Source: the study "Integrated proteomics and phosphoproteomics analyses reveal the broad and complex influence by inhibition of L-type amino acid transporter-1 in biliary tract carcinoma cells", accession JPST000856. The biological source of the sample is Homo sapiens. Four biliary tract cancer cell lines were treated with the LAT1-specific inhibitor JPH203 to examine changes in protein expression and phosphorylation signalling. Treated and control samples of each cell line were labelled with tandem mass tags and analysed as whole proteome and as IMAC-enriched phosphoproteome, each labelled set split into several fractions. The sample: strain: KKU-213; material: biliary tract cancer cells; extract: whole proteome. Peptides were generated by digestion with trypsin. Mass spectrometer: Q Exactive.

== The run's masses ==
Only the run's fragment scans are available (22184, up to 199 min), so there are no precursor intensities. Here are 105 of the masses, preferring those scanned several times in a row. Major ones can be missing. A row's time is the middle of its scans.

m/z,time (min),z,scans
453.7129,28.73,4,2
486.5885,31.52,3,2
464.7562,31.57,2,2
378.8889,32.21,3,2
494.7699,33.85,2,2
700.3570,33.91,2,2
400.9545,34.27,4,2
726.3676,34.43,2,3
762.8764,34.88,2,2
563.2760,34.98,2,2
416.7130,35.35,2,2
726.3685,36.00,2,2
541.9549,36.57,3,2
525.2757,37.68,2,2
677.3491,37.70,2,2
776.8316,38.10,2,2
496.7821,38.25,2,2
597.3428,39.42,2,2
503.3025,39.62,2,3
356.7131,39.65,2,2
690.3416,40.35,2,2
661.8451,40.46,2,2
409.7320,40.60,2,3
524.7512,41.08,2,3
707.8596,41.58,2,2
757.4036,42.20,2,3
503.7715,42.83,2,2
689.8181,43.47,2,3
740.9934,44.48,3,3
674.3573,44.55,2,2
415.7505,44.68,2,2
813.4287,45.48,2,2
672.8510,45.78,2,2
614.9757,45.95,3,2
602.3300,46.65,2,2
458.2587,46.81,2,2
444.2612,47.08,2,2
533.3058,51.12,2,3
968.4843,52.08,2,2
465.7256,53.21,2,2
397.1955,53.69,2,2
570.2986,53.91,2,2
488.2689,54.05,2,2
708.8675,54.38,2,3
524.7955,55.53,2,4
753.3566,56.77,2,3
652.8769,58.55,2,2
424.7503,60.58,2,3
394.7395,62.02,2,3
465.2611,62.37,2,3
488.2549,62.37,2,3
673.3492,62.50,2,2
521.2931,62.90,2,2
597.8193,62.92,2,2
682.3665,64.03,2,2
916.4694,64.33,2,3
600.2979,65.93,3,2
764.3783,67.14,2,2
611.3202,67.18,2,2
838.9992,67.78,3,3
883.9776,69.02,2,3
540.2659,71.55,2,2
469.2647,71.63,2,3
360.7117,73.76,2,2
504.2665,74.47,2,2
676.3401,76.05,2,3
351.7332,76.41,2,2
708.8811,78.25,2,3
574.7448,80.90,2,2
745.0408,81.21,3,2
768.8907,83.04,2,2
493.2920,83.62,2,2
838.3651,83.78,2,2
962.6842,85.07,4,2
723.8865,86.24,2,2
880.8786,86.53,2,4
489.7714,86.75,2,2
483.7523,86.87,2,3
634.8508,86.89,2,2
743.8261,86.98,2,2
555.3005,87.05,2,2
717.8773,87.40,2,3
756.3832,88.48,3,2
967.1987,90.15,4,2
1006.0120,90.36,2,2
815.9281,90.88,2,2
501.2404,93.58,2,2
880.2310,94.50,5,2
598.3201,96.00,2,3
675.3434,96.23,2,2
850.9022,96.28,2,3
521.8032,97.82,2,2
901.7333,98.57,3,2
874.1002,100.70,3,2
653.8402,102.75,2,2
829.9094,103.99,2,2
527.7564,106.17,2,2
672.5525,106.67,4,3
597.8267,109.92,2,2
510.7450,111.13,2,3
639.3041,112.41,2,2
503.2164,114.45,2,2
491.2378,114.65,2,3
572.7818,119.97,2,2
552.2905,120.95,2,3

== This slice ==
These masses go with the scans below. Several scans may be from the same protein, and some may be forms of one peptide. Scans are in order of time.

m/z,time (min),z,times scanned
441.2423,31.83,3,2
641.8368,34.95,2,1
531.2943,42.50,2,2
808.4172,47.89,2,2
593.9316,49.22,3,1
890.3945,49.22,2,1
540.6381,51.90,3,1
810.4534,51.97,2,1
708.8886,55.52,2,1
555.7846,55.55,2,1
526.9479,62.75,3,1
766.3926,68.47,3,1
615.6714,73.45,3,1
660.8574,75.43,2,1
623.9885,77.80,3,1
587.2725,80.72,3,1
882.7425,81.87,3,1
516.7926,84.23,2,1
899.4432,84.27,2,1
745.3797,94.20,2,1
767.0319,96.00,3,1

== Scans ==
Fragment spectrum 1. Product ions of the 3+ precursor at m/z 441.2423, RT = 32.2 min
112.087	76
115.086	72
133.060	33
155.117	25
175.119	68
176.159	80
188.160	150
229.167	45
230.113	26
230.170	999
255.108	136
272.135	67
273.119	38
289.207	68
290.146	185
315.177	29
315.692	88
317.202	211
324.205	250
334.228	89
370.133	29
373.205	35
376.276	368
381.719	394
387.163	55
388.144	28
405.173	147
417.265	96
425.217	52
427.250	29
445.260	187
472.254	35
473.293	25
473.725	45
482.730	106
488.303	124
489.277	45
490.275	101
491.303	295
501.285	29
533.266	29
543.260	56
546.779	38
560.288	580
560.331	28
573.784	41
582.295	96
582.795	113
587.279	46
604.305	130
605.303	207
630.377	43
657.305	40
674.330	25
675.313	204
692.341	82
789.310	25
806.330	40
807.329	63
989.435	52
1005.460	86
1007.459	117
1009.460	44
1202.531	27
Sequence: (tmt)-SQDDRDK(tmt)
Conf.: 99%
Also possible: none found
Annotation:
ion	m/z
y1	376.276
y2	491.303
y3(2+)	324.205
y4(2+)	381.719
b1	317.202
b2	445.260
b3	560.288
b4	675.313
b6(2+)	473.725
y2-18	473.293
y3-17	630.377
y3-17(2+)	315.692
y4-17(2+)	373.205
b2-18	427.250
b3-17	543.260
b4-18	657.305
a1	289.207
a2	417.265
int. DR	272.135
int. DDR	387.163
immonium R-17	112.087
tag ion	230.170

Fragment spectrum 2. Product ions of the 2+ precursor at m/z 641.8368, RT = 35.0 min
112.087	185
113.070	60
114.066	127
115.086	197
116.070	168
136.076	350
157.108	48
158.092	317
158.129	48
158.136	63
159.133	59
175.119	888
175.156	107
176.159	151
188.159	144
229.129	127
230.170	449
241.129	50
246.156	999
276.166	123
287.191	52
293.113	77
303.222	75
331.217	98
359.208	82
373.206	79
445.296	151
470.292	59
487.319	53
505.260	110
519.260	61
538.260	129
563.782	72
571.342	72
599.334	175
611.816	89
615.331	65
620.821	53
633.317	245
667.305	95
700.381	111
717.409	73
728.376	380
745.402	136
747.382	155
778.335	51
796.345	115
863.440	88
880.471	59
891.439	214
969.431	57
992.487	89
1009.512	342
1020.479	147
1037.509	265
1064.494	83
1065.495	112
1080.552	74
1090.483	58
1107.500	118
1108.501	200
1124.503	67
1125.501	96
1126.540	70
Sequence: (tmt)-TREEYEAR
Conf.: 90%
Also possible: none found
Annotation:
ion	m/z
y1	175.119
y2	246.156
y4	538.260
y5	667.305
y6	796.345
b1	331.217
b2	487.319
b4	745.402
b4(2+)	373.206
b6	1037.509
b6(2+)	519.260
y1-18	157.108
y1-17	158.092
y2-17	229.129
y6-18	778.335
b2-17	470.292
b3-17	599.334
b4-17	728.376
b5-17	891.439
b6-17	1020.479
a1	303.222
a4	717.409
a6	1009.512
prec-17(2+)	633.317
int. EY	293.113
immonium R-17	112.087
immonium Y	136.076
tag ion	230.170

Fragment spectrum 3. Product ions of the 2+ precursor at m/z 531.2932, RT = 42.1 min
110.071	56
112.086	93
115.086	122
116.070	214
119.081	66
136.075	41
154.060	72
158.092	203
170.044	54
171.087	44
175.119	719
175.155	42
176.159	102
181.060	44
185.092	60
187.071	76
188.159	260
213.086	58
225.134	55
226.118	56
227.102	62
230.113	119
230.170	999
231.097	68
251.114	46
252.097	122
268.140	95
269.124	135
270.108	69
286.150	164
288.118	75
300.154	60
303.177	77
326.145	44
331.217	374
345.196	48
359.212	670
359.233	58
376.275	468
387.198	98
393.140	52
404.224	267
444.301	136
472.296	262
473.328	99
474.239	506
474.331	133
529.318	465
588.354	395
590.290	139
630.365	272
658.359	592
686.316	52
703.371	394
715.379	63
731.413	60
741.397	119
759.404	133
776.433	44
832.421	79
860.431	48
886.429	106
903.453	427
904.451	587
Sequence: (tmt)-ELGETQR
Conf.: 99%
Also possible: none found
Annotation:
ion	m/z
y1	175.119
y2	303.177
y3	404.224
y5	590.290
y6	703.371
b1	359.212
b2	472.296
b3	529.318
b4	658.359
b5	759.404
y1-17	158.092
y2-17	286.150
y3-17	387.198
b5-18	741.397
a1	331.217
a2	444.301
a4	630.365
a5	731.413
int. GE	187.071
int. ET-18	213.086
int. TQ	230.113
int. ET	231.097
int. GET-18	270.108
int. GET	288.118
int. LGE	300.154
immonium R-17	112.086
tag ion	230.170

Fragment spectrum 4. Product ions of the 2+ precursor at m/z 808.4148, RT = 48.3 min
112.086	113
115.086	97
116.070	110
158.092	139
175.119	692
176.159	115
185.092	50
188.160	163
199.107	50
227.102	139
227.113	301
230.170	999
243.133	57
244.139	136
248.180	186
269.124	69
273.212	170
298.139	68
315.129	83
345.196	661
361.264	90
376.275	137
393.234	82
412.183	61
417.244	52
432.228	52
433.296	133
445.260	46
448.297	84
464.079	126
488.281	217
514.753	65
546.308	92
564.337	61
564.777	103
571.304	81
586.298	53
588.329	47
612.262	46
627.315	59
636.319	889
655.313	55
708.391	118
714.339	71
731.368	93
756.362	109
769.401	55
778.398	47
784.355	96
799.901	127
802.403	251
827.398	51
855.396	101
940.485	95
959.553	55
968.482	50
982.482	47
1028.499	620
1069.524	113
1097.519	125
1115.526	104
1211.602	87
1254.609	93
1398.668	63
Sequence: (tmt)-N(deam)SRPEANEALER
Conf.: 99%
Also possible: none found
Annotation:
ion	m/z
y1	175.119
y3	417.244
y4	488.281
y6	731.368
y7	802.403
y9	1028.499
y9(2+)	514.753
y11(2+)	636.319
b1	345.196
b2	432.228
b3	588.329
b8(2+)	564.777
y1-17	158.092
y6-17	714.339
y11-17	1254.609
y11-18(2+)	627.315
b3-17	571.304
b7-17	982.482
prec-17(2+)	799.901
int. PE-28	199.107
int. PE	227.102
int. LE	243.133
int. SR	244.139
int. PEA	298.139
int. EAN	315.129
int. PEAN	412.183
int. PEANEA	612.262
immonium R-17	112.086
tag ion	230.170

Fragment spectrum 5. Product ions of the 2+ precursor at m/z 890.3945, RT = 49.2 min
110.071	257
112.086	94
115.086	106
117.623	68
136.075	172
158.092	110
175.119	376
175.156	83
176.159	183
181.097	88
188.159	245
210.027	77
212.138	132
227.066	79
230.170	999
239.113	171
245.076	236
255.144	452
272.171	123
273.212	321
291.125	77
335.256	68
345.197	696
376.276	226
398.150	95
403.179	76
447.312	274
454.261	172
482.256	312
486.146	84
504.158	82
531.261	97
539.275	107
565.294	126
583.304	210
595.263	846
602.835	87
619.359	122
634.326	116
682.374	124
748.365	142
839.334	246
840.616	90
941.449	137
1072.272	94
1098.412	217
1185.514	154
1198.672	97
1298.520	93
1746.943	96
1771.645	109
Sequence: (tmt)-DHTVSGDEDYC(cam)PR
Conf.: 99%
Also possible: none found
Annotation:
ion	m/z
y1	175.119
y2	272.171
y4	595.263
y6	839.334
y9	1098.412
y11	1298.520
b1	345.197
b2	482.256
b3	583.304
b4	682.374
b7	941.449
b9	1185.514
y1-17	158.092
y2-17	255.144
b3-18	565.294
a2	454.261
int. DE-18	227.066
int. HT	239.113
int. DE	245.076
immonium H	110.071
immonium R-17	112.086
immonium Y	136.075
tag ion	230.170

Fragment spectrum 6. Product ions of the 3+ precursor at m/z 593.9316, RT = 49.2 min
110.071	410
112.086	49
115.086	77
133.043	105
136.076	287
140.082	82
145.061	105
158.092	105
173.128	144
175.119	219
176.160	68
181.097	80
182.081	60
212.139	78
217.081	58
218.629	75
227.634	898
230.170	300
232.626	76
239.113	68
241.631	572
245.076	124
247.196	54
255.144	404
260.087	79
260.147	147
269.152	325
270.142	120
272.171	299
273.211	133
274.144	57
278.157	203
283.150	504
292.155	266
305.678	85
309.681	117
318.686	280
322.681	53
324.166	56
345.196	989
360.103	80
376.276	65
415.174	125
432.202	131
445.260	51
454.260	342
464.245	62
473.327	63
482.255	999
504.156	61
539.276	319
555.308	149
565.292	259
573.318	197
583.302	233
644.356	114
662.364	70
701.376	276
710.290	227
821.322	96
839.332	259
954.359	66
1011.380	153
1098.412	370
Same neutral mass as scan 5, at another charge and at about the same time. Recurring here: that scan's b1, b2, b3, y1, y2, y6 and y9.
Sequence: (tmt)-DHTVSGDEDYC(cam)PR
Conf.: 99%
Also possible: none found
Annotation:
ion	m/z
y1	175.119
y2	272.171
y3	432.202
y5	710.290
y6	839.332
y7	954.359
y8	1011.380
y9	1098.412
b1	345.196
b2	482.255
b2(2+)	241.631
b3	583.302
b3(2+)	292.155
y1-17	158.092
y2-17	255.144
y3-17	415.174
y6-18	821.322
b2-18	464.245
b2-18(2+)	232.626
b3-18	565.292
b3-18(2+)	283.150
a2	454.260
a3	555.308
int. SG	145.061
int. DE-28	217.081
int. HT	239.113
int. DE	245.076
int. SGD	260.087
int. DED	360.103
immonium H	110.071
immonium R-17	112.086
immonium C(cam)	133.043
immonium Y	136.076
tag ion	230.170

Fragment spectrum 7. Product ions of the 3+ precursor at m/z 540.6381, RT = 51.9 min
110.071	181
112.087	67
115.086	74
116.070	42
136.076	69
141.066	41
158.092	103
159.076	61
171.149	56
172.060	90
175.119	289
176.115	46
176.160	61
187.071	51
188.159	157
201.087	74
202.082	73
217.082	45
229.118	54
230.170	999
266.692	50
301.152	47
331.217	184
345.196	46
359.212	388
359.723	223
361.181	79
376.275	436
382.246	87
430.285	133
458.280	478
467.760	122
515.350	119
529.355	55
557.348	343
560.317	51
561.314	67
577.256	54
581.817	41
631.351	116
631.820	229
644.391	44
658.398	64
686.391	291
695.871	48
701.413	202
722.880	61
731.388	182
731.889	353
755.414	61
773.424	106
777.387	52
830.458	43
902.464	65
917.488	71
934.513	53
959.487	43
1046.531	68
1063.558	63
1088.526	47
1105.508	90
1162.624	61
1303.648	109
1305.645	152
Sequence: (tmt)-EVVESEGERK(tmt)
Conf.: 99%
Also possible: none found
Annotation:
ion	m/z
y1	376.275
y2(2+)	266.692
y4(2+)	359.723
y6	934.513
y6(2+)	467.760
y7	1063.558
y8	1162.624
y8(2+)	581.817
y9(2+)	631.351
b1	359.212
b2	458.280
b3	557.348
b4	686.391
b5	773.424
b6	902.464
b7	959.487
b8	1088.526
y2-17	515.350
y3-17	644.391
y4-17	701.413
y5-17	830.458
y6-17	917.488
y7-17	1046.531
b5-18	755.414
a2	430.285
a3	529.355
a4	658.398
int. EG-28	159.076
int. EG	187.071
int. ES	217.082
int. VE	229.118
immonium R-17	112.087
tag ion	230.170

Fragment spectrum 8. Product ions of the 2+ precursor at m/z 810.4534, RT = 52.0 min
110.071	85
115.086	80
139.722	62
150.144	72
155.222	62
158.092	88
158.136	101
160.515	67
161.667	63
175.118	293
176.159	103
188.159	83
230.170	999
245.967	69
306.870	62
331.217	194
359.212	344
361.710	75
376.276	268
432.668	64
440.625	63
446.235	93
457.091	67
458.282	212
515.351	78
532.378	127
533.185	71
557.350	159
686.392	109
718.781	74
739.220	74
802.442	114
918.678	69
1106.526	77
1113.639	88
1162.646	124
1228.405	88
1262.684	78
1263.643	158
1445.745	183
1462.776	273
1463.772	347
The same neutral mass as scan 7, at another charge and at about the same time. Recurring here: that scan's b1, b2, b3, b4 and y1.
Sequence: (tmt)-EVVESEGERK(tmt)
Conf.: 99%
Also possible: none found
Annotation:
ion	m/z
y1	376.276
y2	532.378
b1	359.212
b2	458.282
b3	557.350
b4	686.392
y2-17	515.351
a1	331.217
tag ion	230.170

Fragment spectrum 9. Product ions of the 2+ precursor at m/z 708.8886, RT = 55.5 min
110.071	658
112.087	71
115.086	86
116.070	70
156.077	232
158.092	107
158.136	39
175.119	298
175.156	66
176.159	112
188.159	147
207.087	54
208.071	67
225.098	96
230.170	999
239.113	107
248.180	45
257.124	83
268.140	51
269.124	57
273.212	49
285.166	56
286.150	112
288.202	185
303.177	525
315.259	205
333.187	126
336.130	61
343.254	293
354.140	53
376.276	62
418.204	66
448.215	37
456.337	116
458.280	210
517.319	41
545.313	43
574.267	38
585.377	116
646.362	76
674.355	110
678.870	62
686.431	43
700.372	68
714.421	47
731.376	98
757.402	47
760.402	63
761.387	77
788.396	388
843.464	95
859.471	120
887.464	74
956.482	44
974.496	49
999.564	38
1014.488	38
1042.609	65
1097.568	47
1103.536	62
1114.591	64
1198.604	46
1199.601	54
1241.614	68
Sequence: (tmt)-LLEEERDQR
Conf.: 99%
Also possible: none found
Annotation:
ion	m/z
y1	175.119
y2	303.177
y3	418.204
b1	343.254
b2	456.337
b3	585.377
b4	714.421
b5	843.464
b6	999.564
b7	1114.591
y1-17	158.092
y2-18	285.166
y2-17	286.150
b7-17	1097.568
a1	315.259
a4	686.431
prec-17(2+)	700.372
immonium R-17	112.087
tag ion	230.170

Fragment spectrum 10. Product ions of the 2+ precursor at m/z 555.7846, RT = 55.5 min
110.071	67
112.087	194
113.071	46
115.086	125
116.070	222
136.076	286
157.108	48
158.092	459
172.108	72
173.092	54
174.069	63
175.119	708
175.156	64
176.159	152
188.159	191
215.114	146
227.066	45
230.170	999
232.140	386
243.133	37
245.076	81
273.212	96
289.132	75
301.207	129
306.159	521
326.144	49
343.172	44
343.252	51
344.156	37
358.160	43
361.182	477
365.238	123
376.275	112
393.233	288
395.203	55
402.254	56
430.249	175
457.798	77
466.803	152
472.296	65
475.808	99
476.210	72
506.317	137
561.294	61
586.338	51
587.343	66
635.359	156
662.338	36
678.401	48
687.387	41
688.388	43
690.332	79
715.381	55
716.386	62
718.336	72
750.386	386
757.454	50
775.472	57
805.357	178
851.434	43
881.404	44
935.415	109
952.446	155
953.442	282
Sequence: (tmt)-YLEDEGR
Conf.: 99%
Also possible: none found
Annotation:
ion	m/z
y1	175.119
y2	232.140
y3	361.182
y4	476.210
y6	718.336
b1	393.233
b2	506.317
b3	635.359
b4	750.386
y1-18	157.108
y1-17	158.092
y2-17	215.114
y3-18	343.172
y3-17	344.156
a1	365.238
int. LED	358.160
immonium R-17	112.087
immonium Y	136.076
tag ion	230.170

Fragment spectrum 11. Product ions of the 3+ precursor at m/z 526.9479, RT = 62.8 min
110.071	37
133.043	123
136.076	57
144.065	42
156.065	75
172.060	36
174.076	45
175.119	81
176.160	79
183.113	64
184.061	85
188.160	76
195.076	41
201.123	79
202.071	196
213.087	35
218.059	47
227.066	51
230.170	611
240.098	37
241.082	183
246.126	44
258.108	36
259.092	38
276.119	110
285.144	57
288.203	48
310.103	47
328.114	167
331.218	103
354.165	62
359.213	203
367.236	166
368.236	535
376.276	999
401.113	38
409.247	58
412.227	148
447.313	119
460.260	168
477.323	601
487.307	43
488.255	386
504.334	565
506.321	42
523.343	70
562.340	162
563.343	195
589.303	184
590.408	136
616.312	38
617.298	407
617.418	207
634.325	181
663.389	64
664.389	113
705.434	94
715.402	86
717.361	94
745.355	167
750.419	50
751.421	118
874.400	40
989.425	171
Sequence: (tmt)-EEEQEDLTK(tmt)
Conf.: 99%
Also possible: none found
Annotation:
ion	m/z
y1	376.276
y2	477.323
y3	590.408
y4	705.434
b1	359.213
b2	488.255
b3	617.298
b4	745.355
b5	874.400
b6	989.425
a1	331.218
a2	460.260
a3	589.303
a4	717.361
tag ion	230.170

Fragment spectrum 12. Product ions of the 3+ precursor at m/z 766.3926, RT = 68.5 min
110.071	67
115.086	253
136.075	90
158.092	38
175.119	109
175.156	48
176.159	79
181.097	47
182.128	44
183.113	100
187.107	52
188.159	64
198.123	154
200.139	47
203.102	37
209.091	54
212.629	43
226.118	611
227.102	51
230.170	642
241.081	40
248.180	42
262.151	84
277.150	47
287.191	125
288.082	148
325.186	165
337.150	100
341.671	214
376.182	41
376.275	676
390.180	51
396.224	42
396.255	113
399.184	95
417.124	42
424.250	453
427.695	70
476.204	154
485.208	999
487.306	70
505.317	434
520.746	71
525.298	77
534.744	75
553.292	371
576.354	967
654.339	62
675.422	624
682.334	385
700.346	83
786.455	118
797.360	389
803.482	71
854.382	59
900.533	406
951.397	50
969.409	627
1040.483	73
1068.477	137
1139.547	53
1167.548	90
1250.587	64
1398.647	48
Sequence: (tmt)-GHEEN(deam)GDVVTEPQVAEK(tmt)
Conf.: 99%
Also possible: none found
Annotation:
ion	m/z
y1	376.275
y2	505.317
y3	576.354
y4	675.422
y5	803.482
y6	900.533
b1	287.191
b2	424.250
b2(2+)	212.629
b3	553.292
b3(2+)	277.150
b4	682.334
b4(2+)	341.671
b5	797.360
b5(2+)	399.184
b6	854.382
b6(2+)	427.695
b7	969.409
b7(2+)	485.208
b8	1068.477
b8(2+)	534.744
b9	1167.548
y2-18	487.306
y5-17	786.455
b5-18(2+)	390.180
b7-18	951.397
b7-18(2+)	476.204
b10-18	1250.587
a2	396.255
a3	525.298
a4	654.339
a8	1040.483
a9	1139.547
int. PQ-28	198.123
int. EP-18	209.091
int. PQ	226.118
int. EP	227.102
int. N(deam)GD	288.082
int. PQV	325.186
int. PQVA	396.224
int. EN(deam)GD	417.124
immonium H	110.071
tag ion	230.170

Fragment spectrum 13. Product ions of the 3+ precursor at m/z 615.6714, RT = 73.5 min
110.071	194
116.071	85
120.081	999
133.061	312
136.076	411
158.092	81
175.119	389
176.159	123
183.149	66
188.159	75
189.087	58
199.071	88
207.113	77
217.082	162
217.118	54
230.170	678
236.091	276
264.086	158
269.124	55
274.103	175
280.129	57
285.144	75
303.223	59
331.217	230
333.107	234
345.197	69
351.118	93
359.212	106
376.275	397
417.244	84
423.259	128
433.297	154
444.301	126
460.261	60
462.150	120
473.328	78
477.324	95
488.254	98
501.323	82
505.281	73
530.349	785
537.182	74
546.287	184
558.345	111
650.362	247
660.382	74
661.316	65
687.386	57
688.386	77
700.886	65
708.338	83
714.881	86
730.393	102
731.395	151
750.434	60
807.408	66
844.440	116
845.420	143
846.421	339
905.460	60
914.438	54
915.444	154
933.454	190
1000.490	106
Sequence: (tmt)-EEK(tmt)PIEDEIER
Conf.: 99%
Also possible: none found
Annotation:
ion	m/z
y1	175.119
y3	417.244
y4	546.287
y5	661.316
y8	1000.490
b1	359.212
b2	488.254
b3(2+)	423.259
b7(2+)	650.362
b8(2+)	714.881
y1-17	158.092
a1	331.217
a2	460.261
tag ion	230.170

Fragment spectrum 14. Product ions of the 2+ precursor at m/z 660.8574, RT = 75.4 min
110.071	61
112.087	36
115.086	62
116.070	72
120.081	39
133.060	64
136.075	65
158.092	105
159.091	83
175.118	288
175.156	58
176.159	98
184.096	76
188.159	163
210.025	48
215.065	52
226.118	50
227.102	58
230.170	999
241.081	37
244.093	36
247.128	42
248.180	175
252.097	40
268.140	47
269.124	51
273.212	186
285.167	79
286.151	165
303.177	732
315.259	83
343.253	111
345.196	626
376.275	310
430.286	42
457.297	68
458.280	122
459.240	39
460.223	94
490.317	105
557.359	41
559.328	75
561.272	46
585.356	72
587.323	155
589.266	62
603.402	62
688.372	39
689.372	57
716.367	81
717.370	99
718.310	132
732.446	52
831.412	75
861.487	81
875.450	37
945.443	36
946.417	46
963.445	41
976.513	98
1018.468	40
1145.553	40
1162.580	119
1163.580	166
Sequence: no peptide assigned

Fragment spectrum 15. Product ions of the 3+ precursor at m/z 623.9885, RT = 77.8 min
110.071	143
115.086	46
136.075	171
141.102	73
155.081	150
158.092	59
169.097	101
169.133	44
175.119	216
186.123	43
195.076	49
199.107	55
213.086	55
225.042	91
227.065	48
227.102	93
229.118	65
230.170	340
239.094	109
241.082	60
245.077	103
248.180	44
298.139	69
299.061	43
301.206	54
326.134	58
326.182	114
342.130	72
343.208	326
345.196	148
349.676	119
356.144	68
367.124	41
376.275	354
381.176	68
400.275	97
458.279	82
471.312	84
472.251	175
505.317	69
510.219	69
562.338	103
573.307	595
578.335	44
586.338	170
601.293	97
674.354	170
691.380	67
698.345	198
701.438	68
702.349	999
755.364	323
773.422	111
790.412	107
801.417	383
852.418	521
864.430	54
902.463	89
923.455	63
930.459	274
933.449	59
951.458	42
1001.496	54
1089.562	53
Sequence: (tmt)-AVAN(deam)YDSVEEGEK(tmt)
Conf.: 99%
Also possible: none found
Annotation:
ion	m/z
y1	376.275
y2	505.317
y3	562.338
y4	691.380
b1	301.206
b2	400.275
b3	471.312
b4	586.338
b6	864.430
b7	951.458
y4-17	674.354
y6-17	902.463
b7-18	933.449
immonium Y	136.075
tag ion	230.170

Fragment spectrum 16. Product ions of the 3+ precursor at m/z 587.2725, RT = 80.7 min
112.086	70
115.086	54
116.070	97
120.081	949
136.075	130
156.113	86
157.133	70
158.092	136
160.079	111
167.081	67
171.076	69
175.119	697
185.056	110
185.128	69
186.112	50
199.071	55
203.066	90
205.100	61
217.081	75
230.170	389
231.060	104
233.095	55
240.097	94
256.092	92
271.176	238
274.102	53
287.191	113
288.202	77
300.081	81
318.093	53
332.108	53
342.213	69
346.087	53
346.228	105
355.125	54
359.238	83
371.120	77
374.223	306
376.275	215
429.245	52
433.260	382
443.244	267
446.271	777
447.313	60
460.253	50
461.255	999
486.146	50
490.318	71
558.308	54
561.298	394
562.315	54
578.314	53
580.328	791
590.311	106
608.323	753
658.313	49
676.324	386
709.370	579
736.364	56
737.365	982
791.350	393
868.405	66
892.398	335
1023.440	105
Sequence: (tmt)-GSSFEMTDDDSAIR
Conf.: 99%
Also possible: none found
Annotation:
ion	m/z
y1	175.119
y2	288.202
y3	359.238
y4	446.271
y5	561.298
y6	676.324
y7	791.350
y8	892.398
y9	1023.440
b1	287.191
b2	374.223
b3	461.255
b4	608.323
b5	737.365
b6	868.405
y1-17	158.092
y2-17	271.176
y3-17	342.213
y4-17	429.245
y6-18	658.313
b3-18	443.244
b4-18	590.311
a2	346.228
a3	433.260
a4	580.328
a5	709.370
int. AI-28	157.133
int. DS-18	185.056
int. AI	185.128
int. TD-18	199.071
int. DS	203.066
int. MT-28	205.100
int. TD	217.081
int. DD	231.060
int. MT	233.095
int. DSA-18	256.092
int. DSA	274.102
int. DDS-18	300.081
int. DDS	318.093
int. TDD	332.108
int. DDD	346.087
immonium R-17	112.086
immonium F	120.081
tag ion	230.170

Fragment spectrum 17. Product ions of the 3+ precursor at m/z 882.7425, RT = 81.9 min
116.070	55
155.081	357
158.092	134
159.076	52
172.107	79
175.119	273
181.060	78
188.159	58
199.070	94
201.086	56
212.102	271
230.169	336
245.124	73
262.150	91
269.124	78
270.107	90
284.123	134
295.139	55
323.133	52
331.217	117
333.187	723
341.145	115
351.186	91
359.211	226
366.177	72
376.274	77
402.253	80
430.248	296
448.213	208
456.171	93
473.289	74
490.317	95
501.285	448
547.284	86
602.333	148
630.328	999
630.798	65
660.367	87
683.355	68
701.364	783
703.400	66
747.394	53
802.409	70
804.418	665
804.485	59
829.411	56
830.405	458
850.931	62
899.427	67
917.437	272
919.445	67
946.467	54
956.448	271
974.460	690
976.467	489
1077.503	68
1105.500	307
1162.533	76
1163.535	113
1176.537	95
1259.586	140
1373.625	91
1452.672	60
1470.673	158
Sequence: (tmt)-EAAEAESGMAPGGPGEGDGSLVN(deam)ASR
Conf.: 99%
Also possible: none found
Annotation:
ion	m/z
y1	175.119
y2	262.150
y3	333.187
y4	448.213
y5	547.284
y6	660.367
y7	747.394
y8	804.418
y9	919.445
y10	976.467
y12	1162.533
y13	1259.586
y15	1373.625
y16	1470.673
b1	359.211
b2	430.248
b3	501.285
b4	630.328
b5	701.364
b6	830.405
b7	917.437
b8	974.460
b9	1105.500
b10	1176.537
y1-17	158.092
y2-17	245.124
y16-18	1452.672
b5-18	683.355
b7-18	899.427
b8-18	956.448
a1	331.217
a2	402.253
a3	473.289
a4	602.333
a6	802.409
a8	946.467
a9	1077.503
int. PG	155.081
int. AS	159.076
int. AE	201.086
int. PGG	212.102
int. GGPG	269.124
int. PGE	284.123
int. GPGE	341.145
int. PGGPG	366.177
int. PGEGD	456.171
tag ion	230.169

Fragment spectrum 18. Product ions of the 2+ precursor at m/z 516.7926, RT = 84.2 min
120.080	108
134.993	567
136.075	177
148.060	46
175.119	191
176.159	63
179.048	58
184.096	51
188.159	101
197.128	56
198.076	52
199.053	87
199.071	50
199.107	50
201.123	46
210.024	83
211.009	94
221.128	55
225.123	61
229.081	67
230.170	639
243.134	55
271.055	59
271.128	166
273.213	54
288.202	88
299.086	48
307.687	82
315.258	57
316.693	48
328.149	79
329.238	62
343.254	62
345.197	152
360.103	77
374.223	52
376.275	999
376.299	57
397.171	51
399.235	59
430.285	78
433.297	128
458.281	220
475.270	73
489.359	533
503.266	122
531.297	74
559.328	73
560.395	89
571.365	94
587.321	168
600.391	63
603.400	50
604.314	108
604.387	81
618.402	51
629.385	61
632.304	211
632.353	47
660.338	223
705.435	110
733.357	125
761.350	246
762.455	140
Sequence: no reliable match

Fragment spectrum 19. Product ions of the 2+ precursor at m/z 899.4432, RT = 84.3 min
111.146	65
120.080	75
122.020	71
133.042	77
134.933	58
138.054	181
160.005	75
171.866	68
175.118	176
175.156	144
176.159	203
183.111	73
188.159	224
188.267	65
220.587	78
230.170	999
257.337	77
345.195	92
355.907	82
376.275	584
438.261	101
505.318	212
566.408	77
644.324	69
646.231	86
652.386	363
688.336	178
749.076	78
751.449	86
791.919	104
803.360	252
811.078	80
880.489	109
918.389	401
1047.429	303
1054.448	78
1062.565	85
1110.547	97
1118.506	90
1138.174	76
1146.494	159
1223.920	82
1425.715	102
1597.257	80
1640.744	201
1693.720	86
Sequence: (tmt)-SRY(ph)SDLDFEK(tmt)
Conf.: 90%
Also possible: none found
Annotation:
ion	m/z
y1	376.275
y2	505.318
y3	652.386
y5	880.489
b4	803.360
b5	918.389
b7	1146.494
a3	688.336
a7	1118.506
immonium F	120.080
tag ion	230.170

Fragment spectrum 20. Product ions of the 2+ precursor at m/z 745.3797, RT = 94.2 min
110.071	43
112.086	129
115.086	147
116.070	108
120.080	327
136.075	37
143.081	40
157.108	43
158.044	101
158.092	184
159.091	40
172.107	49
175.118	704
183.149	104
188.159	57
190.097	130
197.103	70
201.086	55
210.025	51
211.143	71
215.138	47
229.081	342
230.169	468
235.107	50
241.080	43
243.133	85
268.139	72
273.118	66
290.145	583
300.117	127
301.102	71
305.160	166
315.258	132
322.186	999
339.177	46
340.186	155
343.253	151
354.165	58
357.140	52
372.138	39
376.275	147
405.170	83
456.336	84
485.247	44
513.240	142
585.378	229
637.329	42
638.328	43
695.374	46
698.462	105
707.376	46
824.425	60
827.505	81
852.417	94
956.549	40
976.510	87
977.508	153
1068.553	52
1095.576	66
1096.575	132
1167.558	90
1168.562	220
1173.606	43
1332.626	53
Sequence: (tmt)-ILELEEEN(deam)DR
Conf.: 99%
Also possible: none found
Annotation:
ion	m/z
y1	175.118
y2	290.145
y3	405.170
b1	343.253
b2	456.336
b3	585.378
b4	698.462
b5	827.505
b6	956.549
y1-18	157.108
y1-17	158.092
y2-17	273.118
a1	315.258
immonium R-17	112.086
tag ion	230.169

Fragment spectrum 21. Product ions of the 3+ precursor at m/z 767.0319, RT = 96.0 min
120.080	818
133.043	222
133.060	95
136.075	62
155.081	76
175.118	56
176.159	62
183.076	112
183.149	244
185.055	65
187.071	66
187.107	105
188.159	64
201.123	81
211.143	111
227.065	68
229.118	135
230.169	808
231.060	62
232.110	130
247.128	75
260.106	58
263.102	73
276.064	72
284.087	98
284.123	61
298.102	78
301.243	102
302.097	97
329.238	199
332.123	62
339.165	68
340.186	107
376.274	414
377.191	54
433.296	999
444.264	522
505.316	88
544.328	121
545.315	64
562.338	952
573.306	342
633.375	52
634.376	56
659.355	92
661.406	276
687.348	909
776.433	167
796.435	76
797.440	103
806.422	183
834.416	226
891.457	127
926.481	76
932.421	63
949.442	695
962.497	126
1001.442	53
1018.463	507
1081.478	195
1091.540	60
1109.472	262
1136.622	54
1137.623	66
Sequence: (tmt)-VDENFDC(cam)VEADDVEGK(tmt)
Conf.: 99%
Also possible: none found
Annotation:
ion	m/z
y1	376.274
y2	433.296
y3	562.338
y4	661.406
y5	776.433
y6	891.457
y7	962.497
y8	1091.540
b1	329.238
b2	444.264
b3	573.306
b4	687.348
b5	834.416
b6	949.442
b7	1109.472
y3-18	544.328
b6-17	932.421
a1	301.243
a3	545.315
a4	659.355
a5	806.422
a7	1081.478
int. AD	187.071
int. VE-28	201.123
int. VE	229.118
int. DD	231.060
int. C(cam)V-28	232.110
int. C(cam)V	260.106
int. FD	263.102
int. DC(cam)	276.064
int. ADD	302.097
immonium F	120.080
immonium C(cam)	133.043
tag ion	230.169

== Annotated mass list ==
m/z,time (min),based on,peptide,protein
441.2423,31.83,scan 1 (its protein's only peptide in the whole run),(tmt)-SQDDRDK(tmt),ATP1B3 (rests on one peptide)
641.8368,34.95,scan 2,(tmt)-TREEYEAR,BAZ1B
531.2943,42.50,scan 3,(tmt)-ELGETQR,DHX30 (or a close relative)
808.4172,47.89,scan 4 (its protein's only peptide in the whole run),(tmt)-N(deam)SRPEANEALER,CLIC4 (rests on one peptide)
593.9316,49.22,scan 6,(tmt)-DHTVSGDEDYC(cam)PR,BAZ1B
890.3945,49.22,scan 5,(tmt)-DHTVSGDEDYC(cam)PR,BAZ1B
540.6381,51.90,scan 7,(tmt)-EVVESEGERK(tmt),SMARCC2
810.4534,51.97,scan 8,(tmt)-EVVESEGERK(tmt),SMARCC2
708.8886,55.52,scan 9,(tmt)-LLEEERDQR,GOLGB1
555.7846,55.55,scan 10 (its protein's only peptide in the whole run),(tmt)-YLEDEGR,R3HDM4 (rests on one peptide)
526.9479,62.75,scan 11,(tmt)-EEEQEDLTK(tmt),SMARCC2
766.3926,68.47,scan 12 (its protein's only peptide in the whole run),(tmt)-GHEEN(deam)GDVVTEPQVAEK(tmt),ABCF2 (rests on one peptide)
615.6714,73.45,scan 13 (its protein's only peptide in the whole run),(tmt)-EEK(tmt)PIEDEIER,ARID4B (rests on one peptide)
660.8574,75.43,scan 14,not assigned,-
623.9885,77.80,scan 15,(tmt)-AVAN(deam)YDSVEEGEK(tmt),HSD17B4
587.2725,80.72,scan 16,(tmt)-GSSFEMTDDDSAIR,DHX30 (or a close relative)
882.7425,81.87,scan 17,(tmt)-EAAEAESGMAPGGPGEGDGSLVN(deam)ASR,DHX30
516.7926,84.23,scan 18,not assigned,-
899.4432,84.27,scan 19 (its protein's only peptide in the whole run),(tmt)-SRY(ph)SDLDFEK(tmt),ADGRB3 (rests on one peptide)
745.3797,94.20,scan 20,(tmt)-ILELEEEN(deam)DR,GOLGB1
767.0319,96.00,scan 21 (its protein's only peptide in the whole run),(tmt)-VDENFDC(cam)VEADDVEGK(tmt),HAT1 (rests on one peptide)

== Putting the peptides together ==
- Scans 2, 5 and 6: 2 peptides of Tyrosine-protein kinase BAZ1B (BAZ1B, Q9UIG0). These scans cover residues 34-41 and 943-955 of its 1483 residues.
- Scans 3, 16 and 17: 3 peptides of Isoform 2 of ATP-dependent RNA helicase DHX30 (DHX30, Q7L2E3-2). These scans cover residues 47-72, 252-265 and 365-371 of its 1222 residues. 2 of the peptides could also come from a close relative.
- Scans 7, 8 and 11: 2 peptides of SWI/SNF complex subunit SMARCC2 (SMARCC2, Q8TAQ2). These scans cover residues 333-341 and 837-846 of its 1214 residues.
- Scans 9 and 20: 2 peptides of Golgin subfamily B member 1 (GOLGB1, Q14789). These scans cover residues 1689-1698 and 3156-3164 of its 3259 residues.